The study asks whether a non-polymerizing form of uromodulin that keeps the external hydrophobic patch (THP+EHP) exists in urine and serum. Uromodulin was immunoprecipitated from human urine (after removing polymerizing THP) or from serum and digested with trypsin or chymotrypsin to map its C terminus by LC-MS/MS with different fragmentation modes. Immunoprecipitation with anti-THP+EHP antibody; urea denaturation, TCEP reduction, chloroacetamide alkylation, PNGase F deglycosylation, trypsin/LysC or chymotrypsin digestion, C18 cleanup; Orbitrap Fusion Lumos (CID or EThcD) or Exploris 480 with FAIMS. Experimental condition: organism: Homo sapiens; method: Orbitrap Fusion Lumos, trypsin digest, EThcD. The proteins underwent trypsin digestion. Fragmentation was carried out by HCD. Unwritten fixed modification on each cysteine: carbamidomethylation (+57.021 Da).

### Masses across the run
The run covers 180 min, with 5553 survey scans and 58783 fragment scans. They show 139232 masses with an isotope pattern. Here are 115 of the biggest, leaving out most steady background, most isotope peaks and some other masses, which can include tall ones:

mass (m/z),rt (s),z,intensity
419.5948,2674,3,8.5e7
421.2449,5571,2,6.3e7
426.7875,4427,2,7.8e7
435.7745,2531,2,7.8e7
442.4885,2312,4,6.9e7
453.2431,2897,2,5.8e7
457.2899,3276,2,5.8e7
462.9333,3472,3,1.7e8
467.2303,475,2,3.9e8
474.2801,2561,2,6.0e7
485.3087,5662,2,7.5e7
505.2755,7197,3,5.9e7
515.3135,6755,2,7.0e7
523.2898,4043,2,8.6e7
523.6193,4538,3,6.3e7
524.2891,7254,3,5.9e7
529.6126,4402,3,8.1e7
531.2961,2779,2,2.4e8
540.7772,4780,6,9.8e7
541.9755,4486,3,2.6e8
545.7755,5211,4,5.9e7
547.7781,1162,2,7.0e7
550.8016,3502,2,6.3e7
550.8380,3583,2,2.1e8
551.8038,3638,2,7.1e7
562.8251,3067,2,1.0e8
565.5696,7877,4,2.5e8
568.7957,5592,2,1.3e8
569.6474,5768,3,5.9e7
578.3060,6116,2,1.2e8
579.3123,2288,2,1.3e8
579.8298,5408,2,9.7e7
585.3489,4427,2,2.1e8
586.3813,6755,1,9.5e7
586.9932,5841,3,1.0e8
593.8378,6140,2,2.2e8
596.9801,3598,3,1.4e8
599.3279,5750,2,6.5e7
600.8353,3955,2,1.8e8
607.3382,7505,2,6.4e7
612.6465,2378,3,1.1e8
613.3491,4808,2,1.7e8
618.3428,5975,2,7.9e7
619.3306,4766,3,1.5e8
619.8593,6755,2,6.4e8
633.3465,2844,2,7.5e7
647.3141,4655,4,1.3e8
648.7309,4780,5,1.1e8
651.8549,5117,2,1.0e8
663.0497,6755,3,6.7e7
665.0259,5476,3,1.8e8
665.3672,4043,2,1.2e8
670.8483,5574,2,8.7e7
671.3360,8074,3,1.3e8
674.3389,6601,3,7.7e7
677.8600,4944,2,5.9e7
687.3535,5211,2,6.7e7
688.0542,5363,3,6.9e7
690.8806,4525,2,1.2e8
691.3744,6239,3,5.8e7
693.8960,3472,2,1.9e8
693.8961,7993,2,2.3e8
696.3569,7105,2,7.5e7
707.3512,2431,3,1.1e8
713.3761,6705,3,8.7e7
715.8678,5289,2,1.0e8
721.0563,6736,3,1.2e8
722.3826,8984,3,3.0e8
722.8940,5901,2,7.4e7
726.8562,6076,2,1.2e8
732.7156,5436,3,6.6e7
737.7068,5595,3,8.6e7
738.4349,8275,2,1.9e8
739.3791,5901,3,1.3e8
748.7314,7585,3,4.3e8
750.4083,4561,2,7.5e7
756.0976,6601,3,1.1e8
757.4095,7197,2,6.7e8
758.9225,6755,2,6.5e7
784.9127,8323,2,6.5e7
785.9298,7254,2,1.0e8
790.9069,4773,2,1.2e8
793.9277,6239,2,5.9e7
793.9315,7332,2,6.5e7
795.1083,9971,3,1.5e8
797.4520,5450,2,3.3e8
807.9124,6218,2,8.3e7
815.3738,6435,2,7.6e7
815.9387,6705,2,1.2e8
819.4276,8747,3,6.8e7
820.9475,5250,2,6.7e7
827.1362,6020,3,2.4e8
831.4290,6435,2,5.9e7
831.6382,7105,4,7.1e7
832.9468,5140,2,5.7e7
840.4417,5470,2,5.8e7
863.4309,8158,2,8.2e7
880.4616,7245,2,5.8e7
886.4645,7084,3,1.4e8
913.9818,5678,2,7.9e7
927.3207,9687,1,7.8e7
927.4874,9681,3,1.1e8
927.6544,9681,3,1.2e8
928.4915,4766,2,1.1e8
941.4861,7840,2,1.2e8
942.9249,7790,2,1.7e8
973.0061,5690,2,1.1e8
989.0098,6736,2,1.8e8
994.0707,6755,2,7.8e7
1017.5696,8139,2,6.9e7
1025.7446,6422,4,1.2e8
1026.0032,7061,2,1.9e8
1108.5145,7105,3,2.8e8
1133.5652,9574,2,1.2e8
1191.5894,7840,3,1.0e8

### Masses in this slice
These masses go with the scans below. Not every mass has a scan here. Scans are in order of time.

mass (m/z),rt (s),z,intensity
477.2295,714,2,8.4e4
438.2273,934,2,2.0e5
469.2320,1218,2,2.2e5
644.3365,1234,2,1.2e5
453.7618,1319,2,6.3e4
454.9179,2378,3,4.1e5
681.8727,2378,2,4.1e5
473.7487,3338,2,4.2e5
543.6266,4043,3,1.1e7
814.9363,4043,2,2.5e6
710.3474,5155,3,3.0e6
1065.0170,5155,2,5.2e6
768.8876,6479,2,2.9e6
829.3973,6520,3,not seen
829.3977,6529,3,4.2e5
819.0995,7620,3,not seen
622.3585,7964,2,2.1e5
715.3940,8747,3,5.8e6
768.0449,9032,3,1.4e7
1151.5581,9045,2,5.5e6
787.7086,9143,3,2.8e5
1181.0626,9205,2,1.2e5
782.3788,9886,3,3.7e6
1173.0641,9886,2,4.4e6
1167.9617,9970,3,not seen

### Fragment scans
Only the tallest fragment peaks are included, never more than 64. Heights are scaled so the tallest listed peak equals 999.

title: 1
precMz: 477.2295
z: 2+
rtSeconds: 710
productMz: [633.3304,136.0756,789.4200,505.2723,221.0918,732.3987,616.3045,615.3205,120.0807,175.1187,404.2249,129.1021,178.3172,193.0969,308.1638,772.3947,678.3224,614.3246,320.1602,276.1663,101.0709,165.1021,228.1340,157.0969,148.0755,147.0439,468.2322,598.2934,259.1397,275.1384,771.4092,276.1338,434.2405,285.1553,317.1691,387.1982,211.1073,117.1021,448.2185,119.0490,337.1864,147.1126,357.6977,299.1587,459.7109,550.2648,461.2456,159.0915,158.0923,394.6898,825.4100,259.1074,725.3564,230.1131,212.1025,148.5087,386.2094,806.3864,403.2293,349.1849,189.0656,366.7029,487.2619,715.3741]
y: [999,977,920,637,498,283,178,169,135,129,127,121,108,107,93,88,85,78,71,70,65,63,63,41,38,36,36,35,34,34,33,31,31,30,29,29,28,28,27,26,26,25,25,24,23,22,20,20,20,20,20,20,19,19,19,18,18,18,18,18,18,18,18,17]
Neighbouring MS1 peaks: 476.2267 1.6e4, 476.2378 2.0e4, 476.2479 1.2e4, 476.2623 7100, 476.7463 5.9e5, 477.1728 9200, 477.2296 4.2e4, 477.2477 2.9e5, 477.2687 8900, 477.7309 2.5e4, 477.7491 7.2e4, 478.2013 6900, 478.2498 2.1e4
Proposed peptide: FQQM[Oxidation]VER
P(correct): 90%
Ions assigned: [(101.0709, "Q immonium"), (120.0807, "F immonium"), (158.0923, "y1-NH3"), (175.1187, "y1"), (259.1074, "b2-NH3"), (276.1338, "b2"), (394.6898, "y6-H2O(2+)"), (403.2293, "y3"), (550.2648, "y4"), (614.3246, "y5-CH4SO"), (678.3224, "y5"), (806.3864, "y6")]
Likely interfering peptide: YGVQTQTR (2+, m/z 476.75): b2 221.0918, y2 276.1663, b3 320.1602, y3 404.2249, b4 448.2185, y4 505.2723, y5 633.3304, y6 732.3987, y7 789.4200

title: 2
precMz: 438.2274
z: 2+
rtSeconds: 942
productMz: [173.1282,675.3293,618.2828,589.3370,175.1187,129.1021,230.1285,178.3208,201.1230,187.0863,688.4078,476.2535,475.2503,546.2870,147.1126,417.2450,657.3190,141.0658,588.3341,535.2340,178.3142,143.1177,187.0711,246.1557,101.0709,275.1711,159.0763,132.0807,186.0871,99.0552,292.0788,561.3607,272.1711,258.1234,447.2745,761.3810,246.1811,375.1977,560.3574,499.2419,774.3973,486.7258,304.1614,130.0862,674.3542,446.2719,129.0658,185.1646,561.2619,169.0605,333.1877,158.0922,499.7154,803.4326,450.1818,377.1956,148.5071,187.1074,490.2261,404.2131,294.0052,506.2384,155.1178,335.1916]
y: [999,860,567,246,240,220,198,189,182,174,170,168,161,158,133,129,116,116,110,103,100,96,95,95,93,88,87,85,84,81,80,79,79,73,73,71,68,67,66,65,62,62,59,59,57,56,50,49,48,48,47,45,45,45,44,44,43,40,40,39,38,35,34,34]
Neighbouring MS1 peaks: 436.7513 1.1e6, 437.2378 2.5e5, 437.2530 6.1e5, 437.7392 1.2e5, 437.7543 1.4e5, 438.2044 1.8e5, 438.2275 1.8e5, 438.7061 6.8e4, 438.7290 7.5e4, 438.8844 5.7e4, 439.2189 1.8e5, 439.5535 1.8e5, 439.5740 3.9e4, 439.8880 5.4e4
Proposed peptide: TVEELER
P(correct): 95%
Ions assigned: [(158.0922, "y1-NH3"), (173.1282, "a2"), (175.1187, "y1"), (201.1230, "b2"), (304.1614, "y2"), (417.2450, "y3"), (546.2870, "y4"), (657.3190, "y5-H2O"), (675.3293, "y5"), (774.3973, "y6")]
Likely interfering peptide: AWGADEAR (2+, m/z 438.20): y2 246.1557, b2 258.1234, y3 375.1977, y4 490.2261, y5 561.2619, y6 618.2828

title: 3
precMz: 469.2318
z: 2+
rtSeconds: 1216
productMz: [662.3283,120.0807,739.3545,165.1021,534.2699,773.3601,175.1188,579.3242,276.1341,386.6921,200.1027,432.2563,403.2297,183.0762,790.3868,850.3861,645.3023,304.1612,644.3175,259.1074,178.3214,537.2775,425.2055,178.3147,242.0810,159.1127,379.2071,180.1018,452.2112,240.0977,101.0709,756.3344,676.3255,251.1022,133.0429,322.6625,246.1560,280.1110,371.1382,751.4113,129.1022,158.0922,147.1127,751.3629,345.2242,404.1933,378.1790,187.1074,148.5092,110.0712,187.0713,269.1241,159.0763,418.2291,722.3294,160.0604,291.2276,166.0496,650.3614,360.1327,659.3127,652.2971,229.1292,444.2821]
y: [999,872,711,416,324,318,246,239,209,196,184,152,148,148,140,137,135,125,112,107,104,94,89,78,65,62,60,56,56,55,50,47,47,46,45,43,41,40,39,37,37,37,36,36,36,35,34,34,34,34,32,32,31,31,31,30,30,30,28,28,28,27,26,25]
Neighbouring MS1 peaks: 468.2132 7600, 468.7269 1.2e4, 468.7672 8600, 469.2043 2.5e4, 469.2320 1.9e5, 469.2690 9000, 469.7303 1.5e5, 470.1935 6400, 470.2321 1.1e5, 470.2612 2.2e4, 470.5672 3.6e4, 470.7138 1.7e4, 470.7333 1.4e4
Relative to scan 1, this peptide measures about 16.00 Da lighter. Recurring here: that scan's b2, y1 and y3. Moved by the same mass: scan 1's y4 to 534.2699, y5 to 662.3283, y6 to 790.3868.
Proposed peptide: FQQMVER
P(correct): 99%
Ions assigned: [(101.0709, "Q immonium"), (120.0807, "F immonium"), (158.0922, "y1-NH3"), (175.1188, "y1"), (259.1074, "b2-NH3"), (276.1341, "b2"), (304.1612, "y2"), (322.6625, "y5-H2O(2+)"), (386.6921, "y6-H2O(2+)"), (403.2297, "y3"), (404.1933, "b3"), (534.2699, "y4"), (644.3175, "y5-H2O"), (645.3023, "y5-NH3"), (662.3283, "y5"), (773.3601, "y6-NH3"), (790.3868, "y6")]
Likely interfering peptide: AQCFSVAR (2+, m/z 469.73): b2 200.1027, y2 246.1560, y3 345.2242, b3 360.1327, y4 432.2563, y5 579.3242, y6 739.3545

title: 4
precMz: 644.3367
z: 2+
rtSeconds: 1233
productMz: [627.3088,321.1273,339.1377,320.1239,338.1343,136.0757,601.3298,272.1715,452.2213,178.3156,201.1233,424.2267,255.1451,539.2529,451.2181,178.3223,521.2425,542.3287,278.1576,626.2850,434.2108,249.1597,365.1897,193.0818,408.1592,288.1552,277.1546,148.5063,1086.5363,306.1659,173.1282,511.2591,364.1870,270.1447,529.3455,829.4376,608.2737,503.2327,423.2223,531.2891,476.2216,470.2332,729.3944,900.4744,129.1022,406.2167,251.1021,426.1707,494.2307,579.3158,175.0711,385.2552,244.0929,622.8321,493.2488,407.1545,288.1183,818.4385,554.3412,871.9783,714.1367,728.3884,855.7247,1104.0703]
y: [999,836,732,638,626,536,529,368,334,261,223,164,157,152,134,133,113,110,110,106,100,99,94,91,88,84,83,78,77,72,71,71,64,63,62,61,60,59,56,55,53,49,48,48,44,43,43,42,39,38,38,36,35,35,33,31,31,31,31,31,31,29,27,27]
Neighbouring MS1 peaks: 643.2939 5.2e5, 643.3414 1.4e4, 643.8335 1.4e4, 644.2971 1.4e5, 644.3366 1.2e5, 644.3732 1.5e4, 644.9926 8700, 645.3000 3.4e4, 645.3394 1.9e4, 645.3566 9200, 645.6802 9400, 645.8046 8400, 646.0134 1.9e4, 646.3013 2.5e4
Proposed peptide: LSGEATGEPLQGK via the M+1 peak
P(correct): 50%
Ions assigned: [(129.1022, "y1-H2O"), (173.1282, "a2"), (201.1233, "b2"), (406.2167, "y8-H2O(2+)"), (542.3287, "y5"), (728.3884, "y7"), (729.3944, "y7 13C"), (829.4376, "y8"), (900.4744, "y9"), (1086.5363, "y11")]

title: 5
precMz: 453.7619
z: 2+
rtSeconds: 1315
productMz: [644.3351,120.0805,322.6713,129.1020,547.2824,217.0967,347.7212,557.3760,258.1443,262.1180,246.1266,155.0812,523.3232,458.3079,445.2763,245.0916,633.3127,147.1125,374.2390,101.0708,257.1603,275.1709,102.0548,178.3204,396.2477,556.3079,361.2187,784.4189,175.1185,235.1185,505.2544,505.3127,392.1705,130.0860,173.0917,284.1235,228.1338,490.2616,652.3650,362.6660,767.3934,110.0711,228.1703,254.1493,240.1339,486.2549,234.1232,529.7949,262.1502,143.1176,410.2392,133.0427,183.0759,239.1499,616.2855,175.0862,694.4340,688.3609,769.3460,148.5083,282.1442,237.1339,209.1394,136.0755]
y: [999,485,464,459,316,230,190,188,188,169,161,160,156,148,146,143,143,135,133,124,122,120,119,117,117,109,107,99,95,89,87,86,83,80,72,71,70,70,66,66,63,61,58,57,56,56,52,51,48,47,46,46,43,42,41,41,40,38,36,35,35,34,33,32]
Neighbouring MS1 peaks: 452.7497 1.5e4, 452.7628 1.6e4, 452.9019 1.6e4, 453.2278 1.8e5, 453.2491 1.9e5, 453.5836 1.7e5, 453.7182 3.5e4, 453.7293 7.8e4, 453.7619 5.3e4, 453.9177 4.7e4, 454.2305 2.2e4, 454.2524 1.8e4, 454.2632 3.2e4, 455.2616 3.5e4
Proposed peptide: DPHVLAVR
P(correct): 90%
Ions assigned: [(110.0711, "H immonium"), (175.1185, "y1"), (257.1603, "y2-NH3"), (347.7212, "y6(2+)"), (396.2477, "y7(2+)"), (458.3079, "y4"), (557.3760, "y5"), (694.4340, "y6")]
Likely interfering peptide: FNPGEVSR (2+, m/z 453.23): b2 262.1180, y2 262.1502, y3 361.2187, y4 490.2616, y5 547.2824, y6 644.3351

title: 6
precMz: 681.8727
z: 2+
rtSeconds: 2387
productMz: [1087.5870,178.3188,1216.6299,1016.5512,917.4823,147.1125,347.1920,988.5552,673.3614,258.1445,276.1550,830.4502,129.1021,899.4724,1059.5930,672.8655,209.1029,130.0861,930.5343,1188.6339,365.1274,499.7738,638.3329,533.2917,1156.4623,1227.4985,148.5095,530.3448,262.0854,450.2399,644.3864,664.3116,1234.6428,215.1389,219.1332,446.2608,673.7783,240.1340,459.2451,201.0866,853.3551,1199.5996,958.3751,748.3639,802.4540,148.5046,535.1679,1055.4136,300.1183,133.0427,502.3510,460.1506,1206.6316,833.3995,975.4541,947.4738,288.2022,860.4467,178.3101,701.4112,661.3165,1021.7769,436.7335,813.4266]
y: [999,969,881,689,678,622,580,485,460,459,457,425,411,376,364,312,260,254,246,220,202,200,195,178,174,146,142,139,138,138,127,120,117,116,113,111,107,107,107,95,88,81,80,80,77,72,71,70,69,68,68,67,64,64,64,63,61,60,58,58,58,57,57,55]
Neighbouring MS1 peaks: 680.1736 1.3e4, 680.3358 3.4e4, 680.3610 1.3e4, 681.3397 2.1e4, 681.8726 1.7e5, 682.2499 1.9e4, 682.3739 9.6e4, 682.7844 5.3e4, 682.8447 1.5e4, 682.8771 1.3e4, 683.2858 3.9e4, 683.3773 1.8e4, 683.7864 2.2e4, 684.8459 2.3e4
Proposed peptide: RLFINGESVAEK
P(correct): 99%
Ions assigned: [(129.1021, "y1-H2O"), (130.0861, "y1-NH3"), (147.1125, "y1"), (201.0866, "int AE"), (258.1445, "y2-H2O"), (276.1550, "y2"), (347.1920, "y3"), (446.2608, "y4"), (450.2399, "b8-H2O(2+)"), (459.2451, "b8(2+)"), (499.7738, "b9-H2O(2+)"), (502.3510, "a4"), (530.3448, "b4"), (533.2917, "y5"), (644.3864, "b5"), (672.8655, "precursor-H2O(2+)"), (673.3614, "precursor-NH3(2+)"), (701.4112, "b6"), (802.4540, "a7"), (813.4266, "b7-NH3"), (830.4502, "b7"), (833.3995, "y8"), (899.4724, "b8-H2O"), (917.4823, "b8"), (988.5552, "a9"), (1016.5512, "b9"), (1059.5930, "a10"), (1087.5870, "b10"), (1188.6339, "y11-H2O"), (1199.5996, "b11-NH3"), (1206.6316, "y11"), (1216.6299, "b11")]

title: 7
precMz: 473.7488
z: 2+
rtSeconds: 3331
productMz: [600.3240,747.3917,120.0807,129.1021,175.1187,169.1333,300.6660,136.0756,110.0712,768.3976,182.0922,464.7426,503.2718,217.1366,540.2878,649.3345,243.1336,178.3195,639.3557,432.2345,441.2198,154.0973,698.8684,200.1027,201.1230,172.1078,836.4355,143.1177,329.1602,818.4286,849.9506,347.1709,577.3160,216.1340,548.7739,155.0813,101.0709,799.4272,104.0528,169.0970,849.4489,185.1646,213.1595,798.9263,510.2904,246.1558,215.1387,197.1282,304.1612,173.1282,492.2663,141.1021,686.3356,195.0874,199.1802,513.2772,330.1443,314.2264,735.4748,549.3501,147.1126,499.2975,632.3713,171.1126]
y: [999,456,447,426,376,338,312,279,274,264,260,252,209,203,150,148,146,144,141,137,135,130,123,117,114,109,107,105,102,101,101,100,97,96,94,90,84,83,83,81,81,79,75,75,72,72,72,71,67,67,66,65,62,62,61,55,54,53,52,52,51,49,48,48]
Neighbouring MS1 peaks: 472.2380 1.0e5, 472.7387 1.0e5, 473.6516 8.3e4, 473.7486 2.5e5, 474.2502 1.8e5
Proposed peptide: QAFPAWAR
P(correct): 99%
Ions assigned: [(101.0709, "a1"), (120.0807, "F immonium"), (141.1021, "int PA-CO"), (169.0970, "int PA"), (172.1078, "a2"), (175.1187, "y1"), (182.0922, "b2-H2O"), (200.1027, "b2"), (246.1558, "y2"), (300.6660, "y5(2+)"), (329.1602, "b3-H2O"), (330.1443, "b3-NH3"), (347.1709, "b3"), (432.2345, "y3"), (464.7426, "precursor-H2O(2+)"), (503.2718, "y4"), (600.3240, "y5"), (747.3917, "y6"), (818.4286, "y7")]

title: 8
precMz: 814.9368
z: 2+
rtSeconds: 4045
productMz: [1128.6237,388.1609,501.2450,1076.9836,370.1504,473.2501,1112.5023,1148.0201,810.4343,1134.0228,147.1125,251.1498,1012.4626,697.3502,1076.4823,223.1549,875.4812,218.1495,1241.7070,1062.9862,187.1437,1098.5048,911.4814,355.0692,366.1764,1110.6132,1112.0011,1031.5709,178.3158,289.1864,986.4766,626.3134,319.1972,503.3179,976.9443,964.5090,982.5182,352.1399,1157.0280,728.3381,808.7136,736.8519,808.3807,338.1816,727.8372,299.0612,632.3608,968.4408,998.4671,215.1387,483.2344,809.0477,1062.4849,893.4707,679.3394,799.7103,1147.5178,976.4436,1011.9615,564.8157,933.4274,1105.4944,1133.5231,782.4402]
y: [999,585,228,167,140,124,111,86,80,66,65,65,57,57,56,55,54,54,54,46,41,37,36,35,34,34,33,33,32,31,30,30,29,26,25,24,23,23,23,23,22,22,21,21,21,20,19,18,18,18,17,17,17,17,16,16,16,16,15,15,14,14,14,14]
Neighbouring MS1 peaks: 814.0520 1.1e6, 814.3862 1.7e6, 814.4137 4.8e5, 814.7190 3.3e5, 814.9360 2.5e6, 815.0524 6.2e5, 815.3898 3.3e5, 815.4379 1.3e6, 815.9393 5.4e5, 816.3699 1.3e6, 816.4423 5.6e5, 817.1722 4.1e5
Proposed peptide: YSHIPGVGSVEAITAK
P(correct): 99%
Ions assigned: [(147.1125, "y1"), (187.1437, "int IT-CO"), (215.1387, "int IT"), (218.1495, "y2"), (223.1549, "int HI-CO"), (251.1498, "int HI"), (319.1972, "y3"), (338.1816, "int SHI"), (370.1504, "b3-H2O"), (388.1609, "b3"), (473.2501, "a4"), (483.2344, "b4-H2O"), (501.2450, "b4"), (503.3179, "y5"), (564.8157, "y12(2+)"), (632.3608, "y6"), (875.4812, "y9"), (1031.5709, "y11"), (1110.6132, "y12-H2O"), (1128.6237, "y12"), (1241.7070, "y13")]

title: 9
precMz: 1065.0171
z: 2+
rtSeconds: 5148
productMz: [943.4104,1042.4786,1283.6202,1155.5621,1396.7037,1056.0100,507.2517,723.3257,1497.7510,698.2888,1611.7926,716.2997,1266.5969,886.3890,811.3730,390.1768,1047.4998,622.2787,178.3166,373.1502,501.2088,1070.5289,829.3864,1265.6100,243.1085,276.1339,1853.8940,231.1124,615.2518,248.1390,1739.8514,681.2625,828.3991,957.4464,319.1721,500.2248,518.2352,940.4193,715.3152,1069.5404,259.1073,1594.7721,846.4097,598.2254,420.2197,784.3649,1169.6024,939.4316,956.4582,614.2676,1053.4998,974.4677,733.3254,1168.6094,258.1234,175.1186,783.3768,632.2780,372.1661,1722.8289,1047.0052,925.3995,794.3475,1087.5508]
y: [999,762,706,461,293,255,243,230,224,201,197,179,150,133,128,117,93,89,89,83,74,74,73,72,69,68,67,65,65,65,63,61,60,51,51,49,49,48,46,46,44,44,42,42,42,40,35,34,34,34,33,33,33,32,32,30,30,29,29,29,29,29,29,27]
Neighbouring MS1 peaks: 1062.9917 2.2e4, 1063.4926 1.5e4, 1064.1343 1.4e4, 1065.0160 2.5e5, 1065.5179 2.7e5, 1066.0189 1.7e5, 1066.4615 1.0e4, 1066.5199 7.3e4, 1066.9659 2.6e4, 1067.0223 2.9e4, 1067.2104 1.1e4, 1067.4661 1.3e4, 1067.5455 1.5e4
Proposed peptide: QFNQNTIQIVGYTDSTGSR
P(correct): 99%
Ions assigned: [(175.1186, "y1"), (243.1085, "int NQ"), (248.1390, "a2"), (258.1234, "b2-H2O"), (259.1073, "b2-NH3"), (276.1339, "b2"), (319.1721, "y3"), (372.1661, "b3-H2O"), (373.1502, "b3-NH3"), (390.1768, "b3"), (420.2197, "y4"), (500.2248, "b4-H2O"), (501.2088, "b4-NH3"), (507.2517, "y5"), (518.2352, "b4"), (614.2676, "b5-H2O"), (615.2518, "b5-NH3"), (622.2787, "y6"), (632.2780, "b5"), (715.3152, "b6-H2O"), (716.2997, "b6-NH3"), (723.3257, "y7"), (733.3254, "b6"), (828.3991, "b7-H2O"), (829.3864, "b7-NH3"), (846.4097, "b7"), (886.3890, "y8"), (925.3995, "y9-H2O"), (943.4104, "y9"), (956.4582, "b8-H2O"), (957.4464, "b8-NH3"), (974.4677, "b8"), (1042.4786, "y10"), (1056.0100, "precursor-H2O(2+)"), (1069.5404, "b9-H2O"), (1070.5289, "b9-NH3"), (1087.5508, "b9"), (1155.5621, "y11"), (1168.6094, "b10-H2O"), (1169.6024, "b10-NH3"), (1265.6100, "y12-H2O"), (1266.5969, "y12-NH3"), (1283.6202, "y12"), (1396.7037, "y13"), (1497.7510, "y14"), (1594.7721, "y15-NH3"), (1611.7926, "y15"), (1722.8289, "y16-NH3"), (1739.8514, "y16"), (1853.8940, "y17")]

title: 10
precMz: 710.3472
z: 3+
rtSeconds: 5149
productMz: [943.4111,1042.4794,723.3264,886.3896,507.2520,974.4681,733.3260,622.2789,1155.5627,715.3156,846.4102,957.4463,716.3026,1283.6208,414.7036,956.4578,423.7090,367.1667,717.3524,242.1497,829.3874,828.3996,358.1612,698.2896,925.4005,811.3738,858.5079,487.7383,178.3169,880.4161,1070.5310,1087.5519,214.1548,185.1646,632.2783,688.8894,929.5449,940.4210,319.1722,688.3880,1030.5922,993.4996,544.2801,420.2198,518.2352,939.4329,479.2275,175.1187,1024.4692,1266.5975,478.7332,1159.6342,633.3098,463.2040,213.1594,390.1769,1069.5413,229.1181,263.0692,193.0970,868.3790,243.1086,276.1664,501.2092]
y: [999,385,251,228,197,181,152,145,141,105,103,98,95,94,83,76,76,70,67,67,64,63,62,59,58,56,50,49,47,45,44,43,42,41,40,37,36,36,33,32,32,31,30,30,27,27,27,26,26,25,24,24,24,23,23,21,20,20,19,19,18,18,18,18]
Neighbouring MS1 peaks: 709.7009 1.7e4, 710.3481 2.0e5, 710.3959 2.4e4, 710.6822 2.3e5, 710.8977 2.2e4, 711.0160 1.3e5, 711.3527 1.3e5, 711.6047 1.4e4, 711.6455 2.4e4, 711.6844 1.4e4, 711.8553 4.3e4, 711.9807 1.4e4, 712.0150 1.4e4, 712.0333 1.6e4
The same neutral mass as scan 9, in a different charge state and at about the same time. Recurring here: that scan's y5, y6, y7, y8, y9, y10, y11 and y12.
Proposed peptide: QFNQNTIQIVGYTDSTGSR
P(correct): 99%
Ions assigned: [(175.1187, "y1"), (185.1646, "int IV-CO"), (213.1594, "int IV"), (214.1548, "int IQ-CO"), (242.1497, "int IQ"), (243.1086, "int NQ"), (319.1722, "y3"), (390.1769, "b3"), (420.2198, "y4"), (463.2040, "y9-H2O(2+)"), (501.2092, "b4-NH3"), (507.2520, "y5"), (518.2352, "b4"), (622.2789, "y6"), (632.2783, "b5"), (633.3098, "y12-H2O(2+)"), (715.3156, "b6-H2O"), (716.3026, "b6-NH3"), (723.3264, "y7"), (733.3260, "b6"), (828.3996, "b7-H2O"), (829.3874, "b7-NH3"), (846.4102, "b7"), (868.3790, "y8-H2O"), (886.3896, "y8"), (925.4005, "y9-H2O"), (943.4111, "y9"), (956.4578, "b8-H2O"), (957.4463, "b8-NH3"), (974.4681, "b8"), (1024.4692, "y10-H2O"), (1042.4794, "y10"), (1069.5413, "b9-H2O"), (1070.5310, "b9-NH3"), (1087.5519, "b9"), (1155.5627, "y11"), (1266.5975, "y12-NH3"), (1283.6208, "y12")]

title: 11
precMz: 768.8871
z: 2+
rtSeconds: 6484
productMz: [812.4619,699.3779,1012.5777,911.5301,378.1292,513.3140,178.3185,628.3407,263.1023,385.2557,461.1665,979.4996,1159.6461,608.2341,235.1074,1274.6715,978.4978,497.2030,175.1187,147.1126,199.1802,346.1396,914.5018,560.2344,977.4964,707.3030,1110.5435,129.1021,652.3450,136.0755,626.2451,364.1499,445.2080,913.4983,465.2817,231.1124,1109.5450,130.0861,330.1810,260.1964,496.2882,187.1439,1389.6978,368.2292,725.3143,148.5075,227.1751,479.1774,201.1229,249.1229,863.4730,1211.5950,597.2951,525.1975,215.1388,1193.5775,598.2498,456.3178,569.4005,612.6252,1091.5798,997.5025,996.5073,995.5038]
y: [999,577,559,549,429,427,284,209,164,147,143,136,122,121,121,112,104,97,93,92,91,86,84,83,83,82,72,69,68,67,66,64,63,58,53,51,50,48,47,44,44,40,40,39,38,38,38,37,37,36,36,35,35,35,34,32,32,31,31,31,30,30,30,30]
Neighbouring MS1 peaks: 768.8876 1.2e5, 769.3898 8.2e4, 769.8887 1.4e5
Proposed peptide: FDDFTVIADQPIR
P(correct): 99%
Ions assigned: [(175.1187, "y1"), (201.1229, "int TV"), (231.1124, "int FT-H2O"), (235.1074, "a2"), (249.1229, "int FT"), (263.1023, "b2"), (346.1396, "int DFT-H2O"), (364.1499, "int DFT"), (368.2292, "y3-NH3"), (378.1292, "b3"), (385.2557, "y3"), (479.1774, "int DDFT"), (496.2882, "y4-NH3"), (497.2030, "a4"), (513.3140, "y4"), (525.1975, "b4"), (598.2498, "a5"), (608.2341, "b5-H2O"), (626.2451, "b5"), (628.3407, "y5"), (699.3779, "y6"), (707.3030, "b6-H2O"), (725.3143, "b6"), (812.4619, "y7"), (911.5301, "y8"), (1012.5777, "y9"), (1159.6461, "y10"), (1274.6715, "y11"), (1389.6978, "y12")]

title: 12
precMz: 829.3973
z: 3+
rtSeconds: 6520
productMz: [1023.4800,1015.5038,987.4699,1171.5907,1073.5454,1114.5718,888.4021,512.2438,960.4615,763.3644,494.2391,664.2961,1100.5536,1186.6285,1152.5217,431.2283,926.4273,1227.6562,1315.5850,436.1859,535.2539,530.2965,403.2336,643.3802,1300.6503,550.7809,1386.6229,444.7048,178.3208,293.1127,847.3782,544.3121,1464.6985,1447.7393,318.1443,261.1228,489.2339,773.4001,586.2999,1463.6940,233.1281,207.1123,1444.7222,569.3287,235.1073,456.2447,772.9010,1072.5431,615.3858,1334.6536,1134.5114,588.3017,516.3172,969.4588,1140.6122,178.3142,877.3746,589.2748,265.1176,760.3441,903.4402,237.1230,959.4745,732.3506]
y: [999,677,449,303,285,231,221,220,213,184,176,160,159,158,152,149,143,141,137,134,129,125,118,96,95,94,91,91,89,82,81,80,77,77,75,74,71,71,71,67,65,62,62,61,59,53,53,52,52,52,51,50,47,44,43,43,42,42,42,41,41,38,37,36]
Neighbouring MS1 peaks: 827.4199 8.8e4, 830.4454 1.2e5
Proposed peptide: LTHTCFQVLAYEPYVEVCEK
P(correct): 99%
Ions assigned: [(207.1123, "int AY-CO"), (233.1281, "int PY-CO"), (235.1073, "int AY"), (261.1228, "int PY"), (265.1176, "int YE-CO"), (293.1127, "int YE"), (436.1859, "y3"), (444.7048, "b7(2+)"), (489.2339, "int EPYV"), (494.2391, "b8(2+)"), (512.2438, "y8(2+)"), (535.2539, "y4"), (550.7809, "b9(2+)"), (586.2999, "b10(2+)"), (588.3017, "int PYVEV"), (664.2961, "y5"), (732.3506, "b12(2+)"), (760.3441, "b6"), (763.3644, "y6"), (888.4021, "b7"), (926.4273, "y7"), (959.4745, "a8"), (969.4588, "b8-H2O"), (987.4699, "b8"), (1023.4800, "y8"), (1100.5536, "b9"), (1134.5114, "y9-H2O"), (1152.5217, "y9"), (1171.5907, "b10"), (1315.5850, "y10"), (1334.6536, "b11"), (1386.6229, "y11"), (1463.6940, "b12"), (1464.6985, "b12 13C")]
Likely interfering peptide: LPGYIVPLEVSEEGR (2+, m/z 829.44): b4 431.2283, b5 544.3121, b6 643.3802, y9 1015.5038, y10 1114.5718, y11 1227.6562, y13 1447.7393

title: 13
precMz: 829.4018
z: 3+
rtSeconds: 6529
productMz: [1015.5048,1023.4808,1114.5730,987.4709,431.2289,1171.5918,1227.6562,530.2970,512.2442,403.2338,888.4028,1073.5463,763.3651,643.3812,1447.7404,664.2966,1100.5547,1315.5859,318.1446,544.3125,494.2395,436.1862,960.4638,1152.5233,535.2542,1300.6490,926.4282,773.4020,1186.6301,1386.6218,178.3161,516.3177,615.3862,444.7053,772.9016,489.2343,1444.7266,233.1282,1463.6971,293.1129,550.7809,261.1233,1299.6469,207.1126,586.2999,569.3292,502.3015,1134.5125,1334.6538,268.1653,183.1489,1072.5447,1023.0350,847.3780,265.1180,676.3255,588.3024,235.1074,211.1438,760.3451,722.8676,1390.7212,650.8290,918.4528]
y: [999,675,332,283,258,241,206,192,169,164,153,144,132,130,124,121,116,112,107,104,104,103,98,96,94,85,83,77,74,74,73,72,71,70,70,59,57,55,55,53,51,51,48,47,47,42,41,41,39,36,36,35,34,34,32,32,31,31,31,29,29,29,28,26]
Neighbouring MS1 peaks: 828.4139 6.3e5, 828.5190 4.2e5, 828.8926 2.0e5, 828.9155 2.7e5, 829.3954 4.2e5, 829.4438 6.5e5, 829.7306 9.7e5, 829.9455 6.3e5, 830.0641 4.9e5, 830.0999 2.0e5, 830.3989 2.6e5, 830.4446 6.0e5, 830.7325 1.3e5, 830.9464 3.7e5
The same precursor as scan 12 and at about the same time. The peaks in common include that scan's y5, y6, y7, y8, y8(2+), y9, y10 and y11.
Proposed peptide: LTHTCFQVLAYEPYVEVCEK
P(correct): 90%
Ions assigned: [(207.1126, "int AY-CO"), (233.1282, "int PY-CO"), (235.1074, "int AY"), (261.1233, "int PY"), (265.1180, "int YE-CO"), (293.1129, "int YE"), (436.1862, "y3"), (444.7053, "b7(2+)"), (489.2343, "int EPYV"), (494.2395, "b8(2+)"), (512.2442, "y8(2+)"), (535.2542, "y4"), (550.7809, "b9(2+)"), (586.2999, "b10(2+)"), (588.3024, "int PYVEV"), (664.2966, "y5"), (760.3451, "b6"), (763.3651, "y6"), (888.4028, "b7"), (926.4282, "y7"), (987.4709, "b8"), (1023.4808, "y8"), (1100.5547, "b9"), (1134.5125, "y9-H2O"), (1152.5233, "y9"), (1171.5918, "b10"), (1315.5859, "y10"), (1334.6538, "b11"), (1386.6218, "y11"), (1463.6971, "b12")]
Likely interfering peptide: LPGYIVPLEVSEEGR (2+, m/z 829.44): b2 211.1438, b3 268.1653, b4 431.2289, b5 544.3125, b6 643.3812, y6 676.3255, y8 918.4528, y9 1015.5048, y10 1114.5730, y11 1227.6562, y12 1390.7212, y13 1447.7404

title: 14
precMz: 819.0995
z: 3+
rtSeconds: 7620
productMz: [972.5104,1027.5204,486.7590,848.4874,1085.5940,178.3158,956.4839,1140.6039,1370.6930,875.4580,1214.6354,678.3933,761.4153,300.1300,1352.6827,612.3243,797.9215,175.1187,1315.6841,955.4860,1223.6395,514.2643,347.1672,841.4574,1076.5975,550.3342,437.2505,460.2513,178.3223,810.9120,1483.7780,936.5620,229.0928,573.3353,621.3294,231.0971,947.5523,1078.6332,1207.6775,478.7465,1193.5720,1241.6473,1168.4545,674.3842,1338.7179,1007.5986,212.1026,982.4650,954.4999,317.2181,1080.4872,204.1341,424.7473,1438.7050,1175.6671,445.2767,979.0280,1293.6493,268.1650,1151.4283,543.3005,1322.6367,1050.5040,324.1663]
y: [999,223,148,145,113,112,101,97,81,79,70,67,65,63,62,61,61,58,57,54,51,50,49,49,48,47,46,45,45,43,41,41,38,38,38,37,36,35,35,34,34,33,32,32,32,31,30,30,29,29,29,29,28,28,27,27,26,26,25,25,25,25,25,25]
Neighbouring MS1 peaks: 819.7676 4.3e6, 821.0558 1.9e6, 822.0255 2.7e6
Proposed peptide: VSHLLQYDALTELPNSTLLGDR
P(correct): 99%
Ions assigned: [(175.1187, "y1"), (212.1026, "int PN"), (231.0971, "int TE"), (324.1663, "b3"), (347.1672, "y3"), (437.2505, "b4"), (460.2513, "y4"), (478.7465, "b8(2+)"), (486.7590, "y9(2+)"), (514.2643, "b9(2+)"), (543.3005, "y10(2+)"), (550.3342, "b5"), (573.3353, "y5"), (612.3243, "b11-H2O(2+)"), (621.3294, "b11(2+)"), (674.3842, "y6"), (678.3933, "b6"), (761.4153, "y7"), (841.4574, "b7"), (875.4580, "y8"), (954.4999, "y9-H2O"), (955.4860, "y9-NH3"), (956.4839, "b8"), (972.5104, "y9"), (1027.5204, "b9"), (1085.5940, "y10"), (1140.6039, "b10"), (1214.6354, "y11"), (1223.6395, "b11-H2O"), (1241.6473, "b11"), (1315.6841, "y12"), (1352.6827, "b12-H2O"), (1370.6930, "b12"), (1483.7780, "b13")]

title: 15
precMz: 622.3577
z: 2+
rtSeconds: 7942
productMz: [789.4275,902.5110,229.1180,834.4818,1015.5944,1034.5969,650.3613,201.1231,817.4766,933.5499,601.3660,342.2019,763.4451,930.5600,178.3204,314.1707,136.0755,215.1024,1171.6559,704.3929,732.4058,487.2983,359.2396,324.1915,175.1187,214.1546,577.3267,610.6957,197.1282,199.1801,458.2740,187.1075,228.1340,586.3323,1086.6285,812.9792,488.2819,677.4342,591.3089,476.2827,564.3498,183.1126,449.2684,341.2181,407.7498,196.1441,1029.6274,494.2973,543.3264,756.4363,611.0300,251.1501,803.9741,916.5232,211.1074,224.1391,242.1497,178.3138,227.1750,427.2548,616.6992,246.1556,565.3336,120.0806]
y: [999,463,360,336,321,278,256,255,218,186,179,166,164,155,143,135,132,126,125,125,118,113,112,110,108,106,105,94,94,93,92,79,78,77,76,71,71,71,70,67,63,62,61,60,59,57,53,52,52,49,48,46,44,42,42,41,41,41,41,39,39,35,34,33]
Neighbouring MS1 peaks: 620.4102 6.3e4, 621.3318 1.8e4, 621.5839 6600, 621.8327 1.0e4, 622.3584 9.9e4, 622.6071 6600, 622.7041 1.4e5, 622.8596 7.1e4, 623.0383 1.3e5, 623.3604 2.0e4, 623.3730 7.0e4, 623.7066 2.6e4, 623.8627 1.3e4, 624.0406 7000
Proposed peptide: EVLLGMLELAR
P(correct): 50%
Could also be: EVLLGMLEIAR (50%)
Ions assigned for the leading candidate: [(175.1187, "y1"), (199.1801, "int LL-CO"), (201.1231, "a2"), (211.1074, "b2-H2O"), (227.1750, "int LL"), (229.1180, "b2"), (246.1556, "y2"), (314.1707, "int ELA"), (324.1915, "b3-H2O"), (342.2019, "b3"), (359.2396, "y3"), (427.2548, "int LELA"), (488.2819, "y4"), (494.2973, "b5-H2O"), (601.3660, "y5"), (732.4058, "y6"), (756.4363, "b7"), (789.4275, "y7"), (902.5110, "y8"), (1015.5944, "y9")]
Likely interfering peptide: QLLNLLHTVALYQAIR (3+, m/z 622.71): b2 242.1497, y4 487.2983, y5 650.3613, y6 763.4451, y7 834.4818, b8 933.5499, y9 1034.5969, y10 1171.6559

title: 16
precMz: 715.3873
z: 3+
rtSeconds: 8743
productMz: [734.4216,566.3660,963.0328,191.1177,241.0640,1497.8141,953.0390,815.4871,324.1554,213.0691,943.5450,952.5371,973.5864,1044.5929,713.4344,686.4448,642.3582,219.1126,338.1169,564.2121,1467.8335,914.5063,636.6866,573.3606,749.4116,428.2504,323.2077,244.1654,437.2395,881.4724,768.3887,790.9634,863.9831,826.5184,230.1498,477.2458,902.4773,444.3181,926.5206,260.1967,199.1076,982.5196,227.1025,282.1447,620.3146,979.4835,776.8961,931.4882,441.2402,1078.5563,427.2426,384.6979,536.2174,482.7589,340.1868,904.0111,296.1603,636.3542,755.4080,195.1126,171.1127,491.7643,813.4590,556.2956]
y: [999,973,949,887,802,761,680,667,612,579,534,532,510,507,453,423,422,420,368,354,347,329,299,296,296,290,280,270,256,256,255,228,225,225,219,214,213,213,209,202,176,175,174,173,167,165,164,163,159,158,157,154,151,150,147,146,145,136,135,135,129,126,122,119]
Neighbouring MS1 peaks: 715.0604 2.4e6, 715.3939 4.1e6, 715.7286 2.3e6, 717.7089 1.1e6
Proposed peptide: FAPTTKPEDLTQEIEALLK
P(correct): 90%
Ions assigned: [(191.1177, "a2"), (219.1126, "b2"), (260.1967, "y2"), (428.2504, "int PTTK"), (444.3181, "y4"), (573.3606, "y5"), (686.4448, "y6"), (815.4871, "y7"), (926.5206, "y8-NH3"), (943.5450, "y8"), (1044.5929, "y9")]

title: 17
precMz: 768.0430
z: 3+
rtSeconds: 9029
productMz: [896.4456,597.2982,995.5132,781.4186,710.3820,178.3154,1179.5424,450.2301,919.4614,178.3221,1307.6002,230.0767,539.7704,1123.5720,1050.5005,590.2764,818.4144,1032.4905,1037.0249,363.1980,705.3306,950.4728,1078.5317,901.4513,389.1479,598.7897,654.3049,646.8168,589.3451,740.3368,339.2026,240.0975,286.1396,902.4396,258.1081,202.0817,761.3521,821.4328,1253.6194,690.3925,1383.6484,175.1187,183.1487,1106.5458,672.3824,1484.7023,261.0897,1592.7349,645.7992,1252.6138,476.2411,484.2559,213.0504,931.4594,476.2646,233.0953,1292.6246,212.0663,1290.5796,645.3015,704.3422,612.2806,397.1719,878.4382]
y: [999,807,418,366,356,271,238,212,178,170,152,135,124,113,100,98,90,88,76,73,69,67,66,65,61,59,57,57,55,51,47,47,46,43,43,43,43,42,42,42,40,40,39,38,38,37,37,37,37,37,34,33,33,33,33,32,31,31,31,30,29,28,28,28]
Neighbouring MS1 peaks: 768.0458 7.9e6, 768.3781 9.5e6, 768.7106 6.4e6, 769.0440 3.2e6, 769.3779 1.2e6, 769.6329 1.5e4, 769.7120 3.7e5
Proposed peptide: DNPIQHLTMEQVDAIFSSTR
P(correct): 99%
Ions assigned: [(175.1187, "y1"), (202.0817, "a2"), (212.0663, "b2-H2O"), (213.0504, "b2-NH3"), (230.0767, "b2"), (233.0953, "int TM"), (240.0975, "int EQ-H2O"), (258.1081, "int EQ"), (261.0897, "int ME"), (286.1396, "int VDA"), (339.2026, "int PIQ"), (363.1980, "y3"), (389.1479, "int MEQ"), (450.2301, "y4"), (476.2646, "int PIQH"), (589.3451, "int PIQHL"), (590.2764, "b10(2+)"), (597.2982, "y5"), (645.3015, "b11-H2O(2+)"), (645.7992, "b11-H2O(2+) 13C"), (654.3049, "b11(2+)"), (690.3925, "int PIQHLT"), (705.3306, "b6"), (710.3820, "y6"), (761.3521, "b13(2+)"), (781.4186, "y7"), (818.4144, "b7"), (878.4382, "y8-H2O"), (896.4456, "y8"), (901.4513, "b8-H2O"), (902.4396, "b8-NH3"), (919.4614, "b8"), (995.5132, "y9"), (1032.4905, "b9-H2O"), (1037.0249, "y18(2+)"), (1050.5005, "b9"), (1106.5458, "y10-NH3"), (1123.5720, "y10"), (1179.5424, "b10"), (1252.6138, "y11"), (1253.6194, "y11 13C"), (1290.5796, "b11-NH3"), (1307.6002, "b11"), (1383.6484, "y12"), (1484.7023, "y13"), (1592.7349, "b14")]

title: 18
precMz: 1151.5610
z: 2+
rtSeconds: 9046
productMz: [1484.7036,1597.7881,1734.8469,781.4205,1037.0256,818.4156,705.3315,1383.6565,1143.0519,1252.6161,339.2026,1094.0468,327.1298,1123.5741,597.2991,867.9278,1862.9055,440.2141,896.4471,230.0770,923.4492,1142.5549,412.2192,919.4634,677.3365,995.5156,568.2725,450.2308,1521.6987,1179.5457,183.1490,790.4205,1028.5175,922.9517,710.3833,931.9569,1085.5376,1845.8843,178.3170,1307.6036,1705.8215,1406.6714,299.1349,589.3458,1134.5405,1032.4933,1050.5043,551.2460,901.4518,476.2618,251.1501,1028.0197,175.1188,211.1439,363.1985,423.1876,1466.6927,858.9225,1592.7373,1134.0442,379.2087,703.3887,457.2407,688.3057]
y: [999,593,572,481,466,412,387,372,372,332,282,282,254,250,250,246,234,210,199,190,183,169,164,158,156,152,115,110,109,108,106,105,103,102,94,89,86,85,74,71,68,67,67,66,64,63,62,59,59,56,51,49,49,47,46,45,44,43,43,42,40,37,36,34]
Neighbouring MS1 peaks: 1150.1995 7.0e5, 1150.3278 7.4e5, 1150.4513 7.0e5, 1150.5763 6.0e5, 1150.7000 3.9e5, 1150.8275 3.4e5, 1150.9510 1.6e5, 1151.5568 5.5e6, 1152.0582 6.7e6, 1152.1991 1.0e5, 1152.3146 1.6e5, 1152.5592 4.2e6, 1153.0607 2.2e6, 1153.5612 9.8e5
The same neutral mass as scan 17, at another charge and at about the same time. Recurring here: scan 17's y7, y8, y9, y10, y11, y12, y13 and y18(2+).
Proposed peptide: DNPIQHLTMEQVDAIFSSTR
P(correct): 99%
Ions assigned: [(175.1188, "y1"), (183.1490, "int PI-CO"), (211.1439, "int PI"), (230.0770, "b2"), (251.1501, "int HL"), (299.1349, "a3"), (327.1298, "b3"), (339.2026, "int PIQ"), (363.1985, "y3"), (379.2087, "int IQH"), (412.2192, "a4"), (423.1876, "b4-NH3"), (440.2141, "b4"), (450.2308, "y4"), (476.2618, "int PIQH"), (551.2460, "b5-NH3"), (568.2725, "b5"), (589.3458, "int PIQHL"), (597.2991, "y5"), (677.3365, "a6"), (688.3057, "b6-NH3"), (705.3315, "b6"), (710.3833, "y6"), (781.4205, "y7"), (790.4205, "a7"), (818.4156, "b7"), (858.9225, "y15-H2O(2+)"), (867.9278, "y15(2+)"), (896.4471, "y8"), (901.4518, "b8-H2O"), (919.4634, "b8"), (922.9517, "y16-H2O(2+)"), (923.4492, "y16-NH3(2+)"), (931.9569, "y16(2+)"), (995.5156, "y9"), (1028.0197, "y18-H2O(2+)"), (1028.5175, "y18-NH3(2+)"), (1032.4933, "b9-H2O"), (1037.0256, "y18(2+)"), (1050.5043, "b9"), (1085.5376, "y19-NH3(2+)"), (1094.0468, "y19(2+)"), (1123.5741, "y10"), (1142.5549, "precursor-H2O(2+)"), (1143.0519, "precursor-NH3(2+)"), (1179.5457, "b10"), (1252.6161, "y11"), (1307.6036, "b11"), (1383.6565, "y12"), (1406.6714, "b12"), (1466.6927, "y13-H2O"), (1484.7036, "y13"), (1521.6987, "b13"), (1592.7373, "b14"), (1597.7881, "y14"), (1705.8215, "b15"), (1734.8469, "y15"), (1845.8843, "y16-NH3"), (1862.9055, "y16")]

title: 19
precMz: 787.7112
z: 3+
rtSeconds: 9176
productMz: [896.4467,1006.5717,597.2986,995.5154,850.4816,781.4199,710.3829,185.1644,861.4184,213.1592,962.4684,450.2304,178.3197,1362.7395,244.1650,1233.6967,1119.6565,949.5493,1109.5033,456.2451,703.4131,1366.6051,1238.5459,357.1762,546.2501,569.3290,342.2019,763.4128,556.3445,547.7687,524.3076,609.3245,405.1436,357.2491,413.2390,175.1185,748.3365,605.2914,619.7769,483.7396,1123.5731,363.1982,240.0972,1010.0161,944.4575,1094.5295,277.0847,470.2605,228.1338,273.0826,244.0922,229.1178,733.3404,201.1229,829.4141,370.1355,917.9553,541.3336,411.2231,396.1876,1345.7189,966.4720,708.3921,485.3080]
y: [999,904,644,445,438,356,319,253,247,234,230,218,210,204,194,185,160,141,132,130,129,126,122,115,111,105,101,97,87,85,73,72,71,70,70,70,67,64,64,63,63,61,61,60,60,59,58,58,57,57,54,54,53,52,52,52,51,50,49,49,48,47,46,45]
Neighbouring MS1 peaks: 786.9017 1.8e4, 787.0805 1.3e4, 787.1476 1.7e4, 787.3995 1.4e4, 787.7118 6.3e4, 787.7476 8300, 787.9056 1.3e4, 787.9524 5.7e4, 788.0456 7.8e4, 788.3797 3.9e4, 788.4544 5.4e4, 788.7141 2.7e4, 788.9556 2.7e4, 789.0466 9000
Against scan 18, this peptide measures about 59.00 Da heavier. Recurring here: that scan's y3, y4, y5, y6, y7, y8, y9 and y10. Moved by the same mass: scan 18's b9 to 1109.5033, b10 to 1238.5459, b11 to 1366.6051.
Proposed peptide: [Carbamyl]-DNPIQHLTM[Oxidation]EQVDAIFSSTR
P(correct): 65%
Ions assigned: [(175.1185, "y1"), (228.1338, "int QV"), (273.0826, "b2"), (277.0847, "int M[Oxidation]E"), (357.1762, "int EQV"), (363.1982, "y3"), (370.1355, "b3"), (405.1436, "int M[Oxidation]EQ"), (450.2304, "y4"), (546.2501, "b9-H2O(2+)"), (597.2986, "y5"), (619.7769, "b10(2+)"), (710.3829, "y6"), (733.3404, "b12(2+)"), (748.3365, "b6"), (763.4128, "y7-H2O"), (781.4199, "y7"), (861.4184, "b7"), (896.4467, "y8"), (944.4575, "b8-H2O"), (962.4684, "b8"), (995.5154, "y9"), (1109.5033, "b9"), (1123.5731, "y10"), (1238.5459, "b10"), (1366.6051, "b11")]

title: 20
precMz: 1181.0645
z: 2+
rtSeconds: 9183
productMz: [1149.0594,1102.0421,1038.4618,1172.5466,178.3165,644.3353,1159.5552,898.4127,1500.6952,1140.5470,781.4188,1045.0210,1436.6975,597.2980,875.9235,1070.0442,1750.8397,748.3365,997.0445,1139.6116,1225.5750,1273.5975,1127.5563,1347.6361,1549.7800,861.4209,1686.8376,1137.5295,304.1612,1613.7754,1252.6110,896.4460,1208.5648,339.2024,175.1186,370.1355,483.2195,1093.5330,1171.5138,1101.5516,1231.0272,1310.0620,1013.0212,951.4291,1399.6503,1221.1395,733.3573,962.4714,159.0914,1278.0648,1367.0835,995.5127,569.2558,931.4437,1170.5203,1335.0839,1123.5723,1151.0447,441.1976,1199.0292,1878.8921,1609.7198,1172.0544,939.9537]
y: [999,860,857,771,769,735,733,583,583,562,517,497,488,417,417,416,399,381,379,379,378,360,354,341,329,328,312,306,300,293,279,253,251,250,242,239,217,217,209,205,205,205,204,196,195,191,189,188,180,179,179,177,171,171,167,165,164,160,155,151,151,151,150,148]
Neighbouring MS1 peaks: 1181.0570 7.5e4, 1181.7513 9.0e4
Against scan 18, this peptide measures about 59.01 Da heavier. Shared peaks include scan 18's y1, y5, y7, y8, y9, y10 and y11.
Proposed peptide: [Carbamyl]-DNPIQHLTM[Oxidation]EQVDAIFSSTR
P(correct): 85%
Ions assigned: [(175.1186, "y1"), (339.2024, "int PIQ"), (370.1355, "b3"), (483.2195, "b4"), (597.2980, "y5"), (748.3365, "b6"), (781.4188, "y7"), (861.4209, "b7"), (875.9235, "y15(2+)"), (896.4460, "y8"), (931.4437, "y16-NH3(2+)"), (939.9537, "y16(2+)"), (962.4714, "b8"), (995.5127, "y9"), (1013.0212, "y18-CH4SO(2+)"), (1045.0210, "y18(2+)"), (1070.0442, "y19-CH4SO(2+)"), (1093.5330, "y19-NH3(2+)"), (1102.0421, "y19(2+)"), (1123.5723, "y10"), (1149.0594, "precursor-CH4SO(2+)"), (1172.0544, "precursor-H2O(2+)"), (1172.5466, "precursor-NH3(2+)"), (1252.6110, "y11"), (1399.6503, "y12"), (1436.6975, "y13-CH4SO"), (1500.6952, "y13"), (1549.7800, "y14-CH4SO"), (1613.7754, "y14"), (1686.8376, "y15-CH4SO"), (1750.8397, "y15"), (1878.8921, "y16")]

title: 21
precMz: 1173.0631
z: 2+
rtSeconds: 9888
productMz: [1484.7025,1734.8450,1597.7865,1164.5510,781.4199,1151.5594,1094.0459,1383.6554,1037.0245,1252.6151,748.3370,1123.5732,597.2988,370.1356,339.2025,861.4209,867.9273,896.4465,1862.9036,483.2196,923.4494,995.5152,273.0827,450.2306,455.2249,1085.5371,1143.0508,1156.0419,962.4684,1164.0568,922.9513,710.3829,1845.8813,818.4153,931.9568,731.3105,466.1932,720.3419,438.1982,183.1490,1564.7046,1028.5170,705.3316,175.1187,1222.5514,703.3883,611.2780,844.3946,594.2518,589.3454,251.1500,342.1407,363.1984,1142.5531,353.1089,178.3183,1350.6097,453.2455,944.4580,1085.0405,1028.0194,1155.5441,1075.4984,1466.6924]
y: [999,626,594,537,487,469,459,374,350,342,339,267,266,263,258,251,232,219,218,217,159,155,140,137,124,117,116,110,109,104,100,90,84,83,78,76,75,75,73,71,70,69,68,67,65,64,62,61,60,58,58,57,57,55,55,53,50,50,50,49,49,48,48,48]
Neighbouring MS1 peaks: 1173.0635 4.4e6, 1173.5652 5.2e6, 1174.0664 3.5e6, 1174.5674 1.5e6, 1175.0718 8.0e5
Against scan 20, this peptide measures about 16.00 Da lighter. The peaks in common include that scan's b8, y1, y5, y7, y8, y9, y10 and y11. Shifted by that mass, divided by the ion's charge: that scan's y12 to 1383.6554, y13 to 1484.7025, y14 to 1597.7865, y15 to 1734.8450, y15(2+) to 867.9273.
Proposed peptide: [Carbamyl]-DNPIQHLTMEQVDAIFSSTR
P(correct): 70%
Ions assigned: [(175.1187, "y1"), (251.1500, "int HL"), (273.0827, "b2"), (339.2025, "int PIQ"), (342.1407, "a3"), (353.1089, "b3-NH3"), (363.1984, "y3"), (370.1356, "b3"), (450.2306, "y4"), (453.2455, "int NPIQ"), (455.2249, "a4"), (466.1932, "b4-NH3"), (483.2196, "b4"), (589.3454, "int PIQHL"), (594.2518, "b5-NH3"), (597.2988, "y5"), (611.2780, "b5"), (710.3829, "y6"), (720.3419, "a6"), (731.3105, "b6-NH3"), (748.3370, "b6"), (781.4199, "y7"), (844.3946, "b7-NH3"), (861.4209, "b7"), (867.9273, "y15(2+)"), (896.4465, "y8"), (922.9513, "y16-H2O(2+)"), (923.4494, "y16-NH3(2+)"), (931.9568, "y16(2+)"), (944.4580, "b8-H2O"), (962.4684, "b8"), (995.5152, "y9"), (1028.0194, "y18-H2O(2+)"), (1028.5170, "y18-NH3(2+)"), (1037.0245, "y18(2+)"), (1075.4984, "b9-H2O"), (1085.0405, "y19-H2O(2+)"), (1085.5371, "y19-NH3(2+)"), (1094.0459, "y19(2+)"), (1123.5732, "y10"), (1164.0568, "precursor-H2O(2+)"), (1164.5510, "precursor-NH3(2+)"), (1222.5514, "b10"), (1252.6151, "y11"), (1350.6097, "b11"), (1383.6554, "y12"), (1466.6924, "y13-H2O"), (1484.7025, "y13"), (1564.7046, "b13"), (1597.7865, "y14"), (1734.8450, "y15"), (1845.8813, "y16-NH3"), (1862.9036, "y16")]

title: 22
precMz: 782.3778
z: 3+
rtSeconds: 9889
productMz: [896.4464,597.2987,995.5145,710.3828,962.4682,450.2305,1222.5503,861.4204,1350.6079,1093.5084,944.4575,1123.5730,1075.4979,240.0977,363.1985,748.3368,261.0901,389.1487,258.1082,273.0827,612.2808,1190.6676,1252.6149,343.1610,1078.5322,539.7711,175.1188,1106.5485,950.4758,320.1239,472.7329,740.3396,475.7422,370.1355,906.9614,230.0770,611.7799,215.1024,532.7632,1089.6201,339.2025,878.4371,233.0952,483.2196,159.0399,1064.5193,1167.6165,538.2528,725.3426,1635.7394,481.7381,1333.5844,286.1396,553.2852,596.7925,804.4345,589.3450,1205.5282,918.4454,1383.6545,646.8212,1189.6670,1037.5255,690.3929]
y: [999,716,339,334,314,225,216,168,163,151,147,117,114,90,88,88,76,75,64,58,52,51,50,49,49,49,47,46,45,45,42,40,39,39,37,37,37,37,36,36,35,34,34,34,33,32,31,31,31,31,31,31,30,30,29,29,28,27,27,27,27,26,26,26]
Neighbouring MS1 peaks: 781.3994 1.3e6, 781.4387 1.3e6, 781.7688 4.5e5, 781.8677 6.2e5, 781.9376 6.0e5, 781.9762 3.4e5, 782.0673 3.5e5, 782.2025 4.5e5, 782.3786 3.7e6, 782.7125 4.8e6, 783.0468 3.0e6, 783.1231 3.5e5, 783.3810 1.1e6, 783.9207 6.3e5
Against scan 20, the neutral mass is about 16.00 Da lighter. Recurring here: scan 20's b7, b8, y1, y5, y8, y9, y10 and y11. Moved by the same mass: that scan's y12 to 1383.6545.
Proposed peptide: [Carbamyl]-DNPIQHLTMEQVDAIFSSTR
P(correct): 80%
Ions assigned: [(159.0399, "b1"), (175.1188, "y1"), (215.1024, "int VD"), (233.0952, "int TM"), (240.0977, "int EQ-H2O"), (258.1082, "int EQ"), (261.0901, "int ME"), (273.0827, "b2"), (286.1396, "int VDA"), (339.2025, "int PIQ"), (343.1610, "int QVD"), (363.1985, "y3"), (370.1355, "b3"), (389.1487, "int MEQ"), (450.2305, "y4"), (472.7329, "b8-H2O(2+)"), (481.7381, "b8(2+)"), (483.2196, "b4"), (538.2528, "b9-H2O(2+)"), (553.2852, "y10-H2O(2+)"), (589.3450, "int PIQHL"), (597.2987, "y5"), (611.7799, "b10(2+)"), (612.2808, "b10(2+) 13C"), (690.3929, "int PIQHLT"), (710.3828, "y6"), (725.3426, "b12(2+)"), (748.3368, "b6"), (861.4204, "b7"), (878.4371, "y8-H2O"), (896.4464, "y8"), (944.4575, "b8-H2O"), (962.4682, "b8"), (995.5145, "y9"), (1075.4979, "b9-H2O"), (1093.5084, "b9"), (1106.5485, "y10-NH3"), (1123.5730, "y10"), (1205.5282, "b10-NH3"), (1222.5503, "b10"), (1252.6149, "y11"), (1333.5844, "b11-NH3"), (1350.6079, "b11"), (1383.6545, "y12"), (1635.7394, "b14")]

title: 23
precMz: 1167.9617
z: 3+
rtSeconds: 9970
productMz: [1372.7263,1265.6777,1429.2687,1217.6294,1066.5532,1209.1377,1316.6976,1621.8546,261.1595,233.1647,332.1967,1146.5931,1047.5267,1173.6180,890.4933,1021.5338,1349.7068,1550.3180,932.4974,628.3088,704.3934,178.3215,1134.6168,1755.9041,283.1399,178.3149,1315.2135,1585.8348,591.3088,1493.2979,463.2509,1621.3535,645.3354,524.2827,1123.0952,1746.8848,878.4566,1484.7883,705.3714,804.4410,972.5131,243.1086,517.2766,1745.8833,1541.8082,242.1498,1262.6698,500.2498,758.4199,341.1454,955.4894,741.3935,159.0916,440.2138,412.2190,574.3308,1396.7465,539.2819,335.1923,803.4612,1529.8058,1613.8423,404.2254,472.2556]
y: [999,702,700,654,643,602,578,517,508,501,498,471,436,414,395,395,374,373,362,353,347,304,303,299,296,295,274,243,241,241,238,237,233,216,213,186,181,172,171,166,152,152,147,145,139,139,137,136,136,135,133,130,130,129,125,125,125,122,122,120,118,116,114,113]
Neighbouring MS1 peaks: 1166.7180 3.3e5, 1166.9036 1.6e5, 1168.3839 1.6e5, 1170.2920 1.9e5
Proposed peptide: FLAANQIDVLATLPTRDEAISQLMSVIQGATSK
P(correct): 99%
Ions assigned: [(233.1647, "a2"), (242.1498, "int QI"), (243.1086, "int NQ"), (261.1595, "b2"), (332.1967, "b3"), (335.1923, "y3"), (463.2509, "y5"), (500.2498, "b5-NH3"), (517.2766, "b5"), (591.3088, "y6"), (628.3088, "b6-NH3"), (645.3354, "b6"), (704.3934, "y7"), (741.3935, "b7-NH3"), (758.4199, "b7"), (803.4612, "y8"), (890.4933, "y9"), (955.4894, "b9-NH3"), (972.5131, "b9"), (1021.5338, "y10"), (1066.5532, "y20(2+)"), (1123.0952, "y21(2+)"), (1134.6168, "y11"), (1173.6180, "y22(2+)"), (1209.1377, "y23(2+)"), (1262.6698, "y12"), (1265.6777, "y24(2+)"), (1315.2135, "y25(2+)"), (1349.7068, "y13"), (1372.7263, "y26(2+)"), (1429.2687, "y27(2+)"), (1484.7883, "y28-NH3(2+)"), (1493.2979, "y28(2+)"), (1541.8082, "y29-NH3(2+)"), (1550.3180, "y29(2+)"), (1585.8348, "y30(2+)"), (1621.3535, "y31(2+)"), (1621.8546, "y31(2+) 13C")]

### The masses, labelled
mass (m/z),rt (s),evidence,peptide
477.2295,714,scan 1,FQQM[Oxidation]VER
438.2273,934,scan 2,TVEELER
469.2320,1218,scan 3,FQQMVER
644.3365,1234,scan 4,LSGEATGEPLQGK via the M+1 peak (only a guess)
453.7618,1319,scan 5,DPHVLAVR
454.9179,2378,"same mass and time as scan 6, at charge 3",RLFINGESVAEK
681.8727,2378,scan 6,RLFINGESVAEK
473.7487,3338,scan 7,QAFPAWAR
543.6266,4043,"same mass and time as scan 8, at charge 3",YSHIPGVGSVEAITAK
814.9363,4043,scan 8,YSHIPGVGSVEAITAK
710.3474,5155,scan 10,QFNQNTIQIVGYTDSTGSR
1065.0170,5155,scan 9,QFNQNTIQIVGYTDSTGSR
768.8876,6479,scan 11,FDDFTVIADQPIR
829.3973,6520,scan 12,LTHTCFQVLAYEPYVEVCEK
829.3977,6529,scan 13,LTHTCFQVLAYEPYVEVCEK
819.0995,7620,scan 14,VSHLLQYDALTELPNSTLLGDR
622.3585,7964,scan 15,EVLLGMLELAR (I or L uncertain)
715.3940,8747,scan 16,FAPTTKPEDLTQEIEALLK
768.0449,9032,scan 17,DNPIQHLTMEQVDAIFSSTR
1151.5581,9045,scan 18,DNPIQHLTMEQVDAIFSSTR
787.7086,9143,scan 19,[Carbamyl]-DNPIQHLTM[Oxidation]EQVDAIFSSTR (uncertain)
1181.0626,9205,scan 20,[Carbamyl]-DNPIQHLTM[Oxidation]EQVDAIFSSTR
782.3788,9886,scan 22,[Carbamyl]-DNPIQHLTMEQVDAIFSSTR (uncertain)
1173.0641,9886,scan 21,[Carbamyl]-DNPIQHLTMEQVDAIFSSTR (uncertain)
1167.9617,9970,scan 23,FLAANQIDVLATLPTRDEAISQLMSVIQGATSK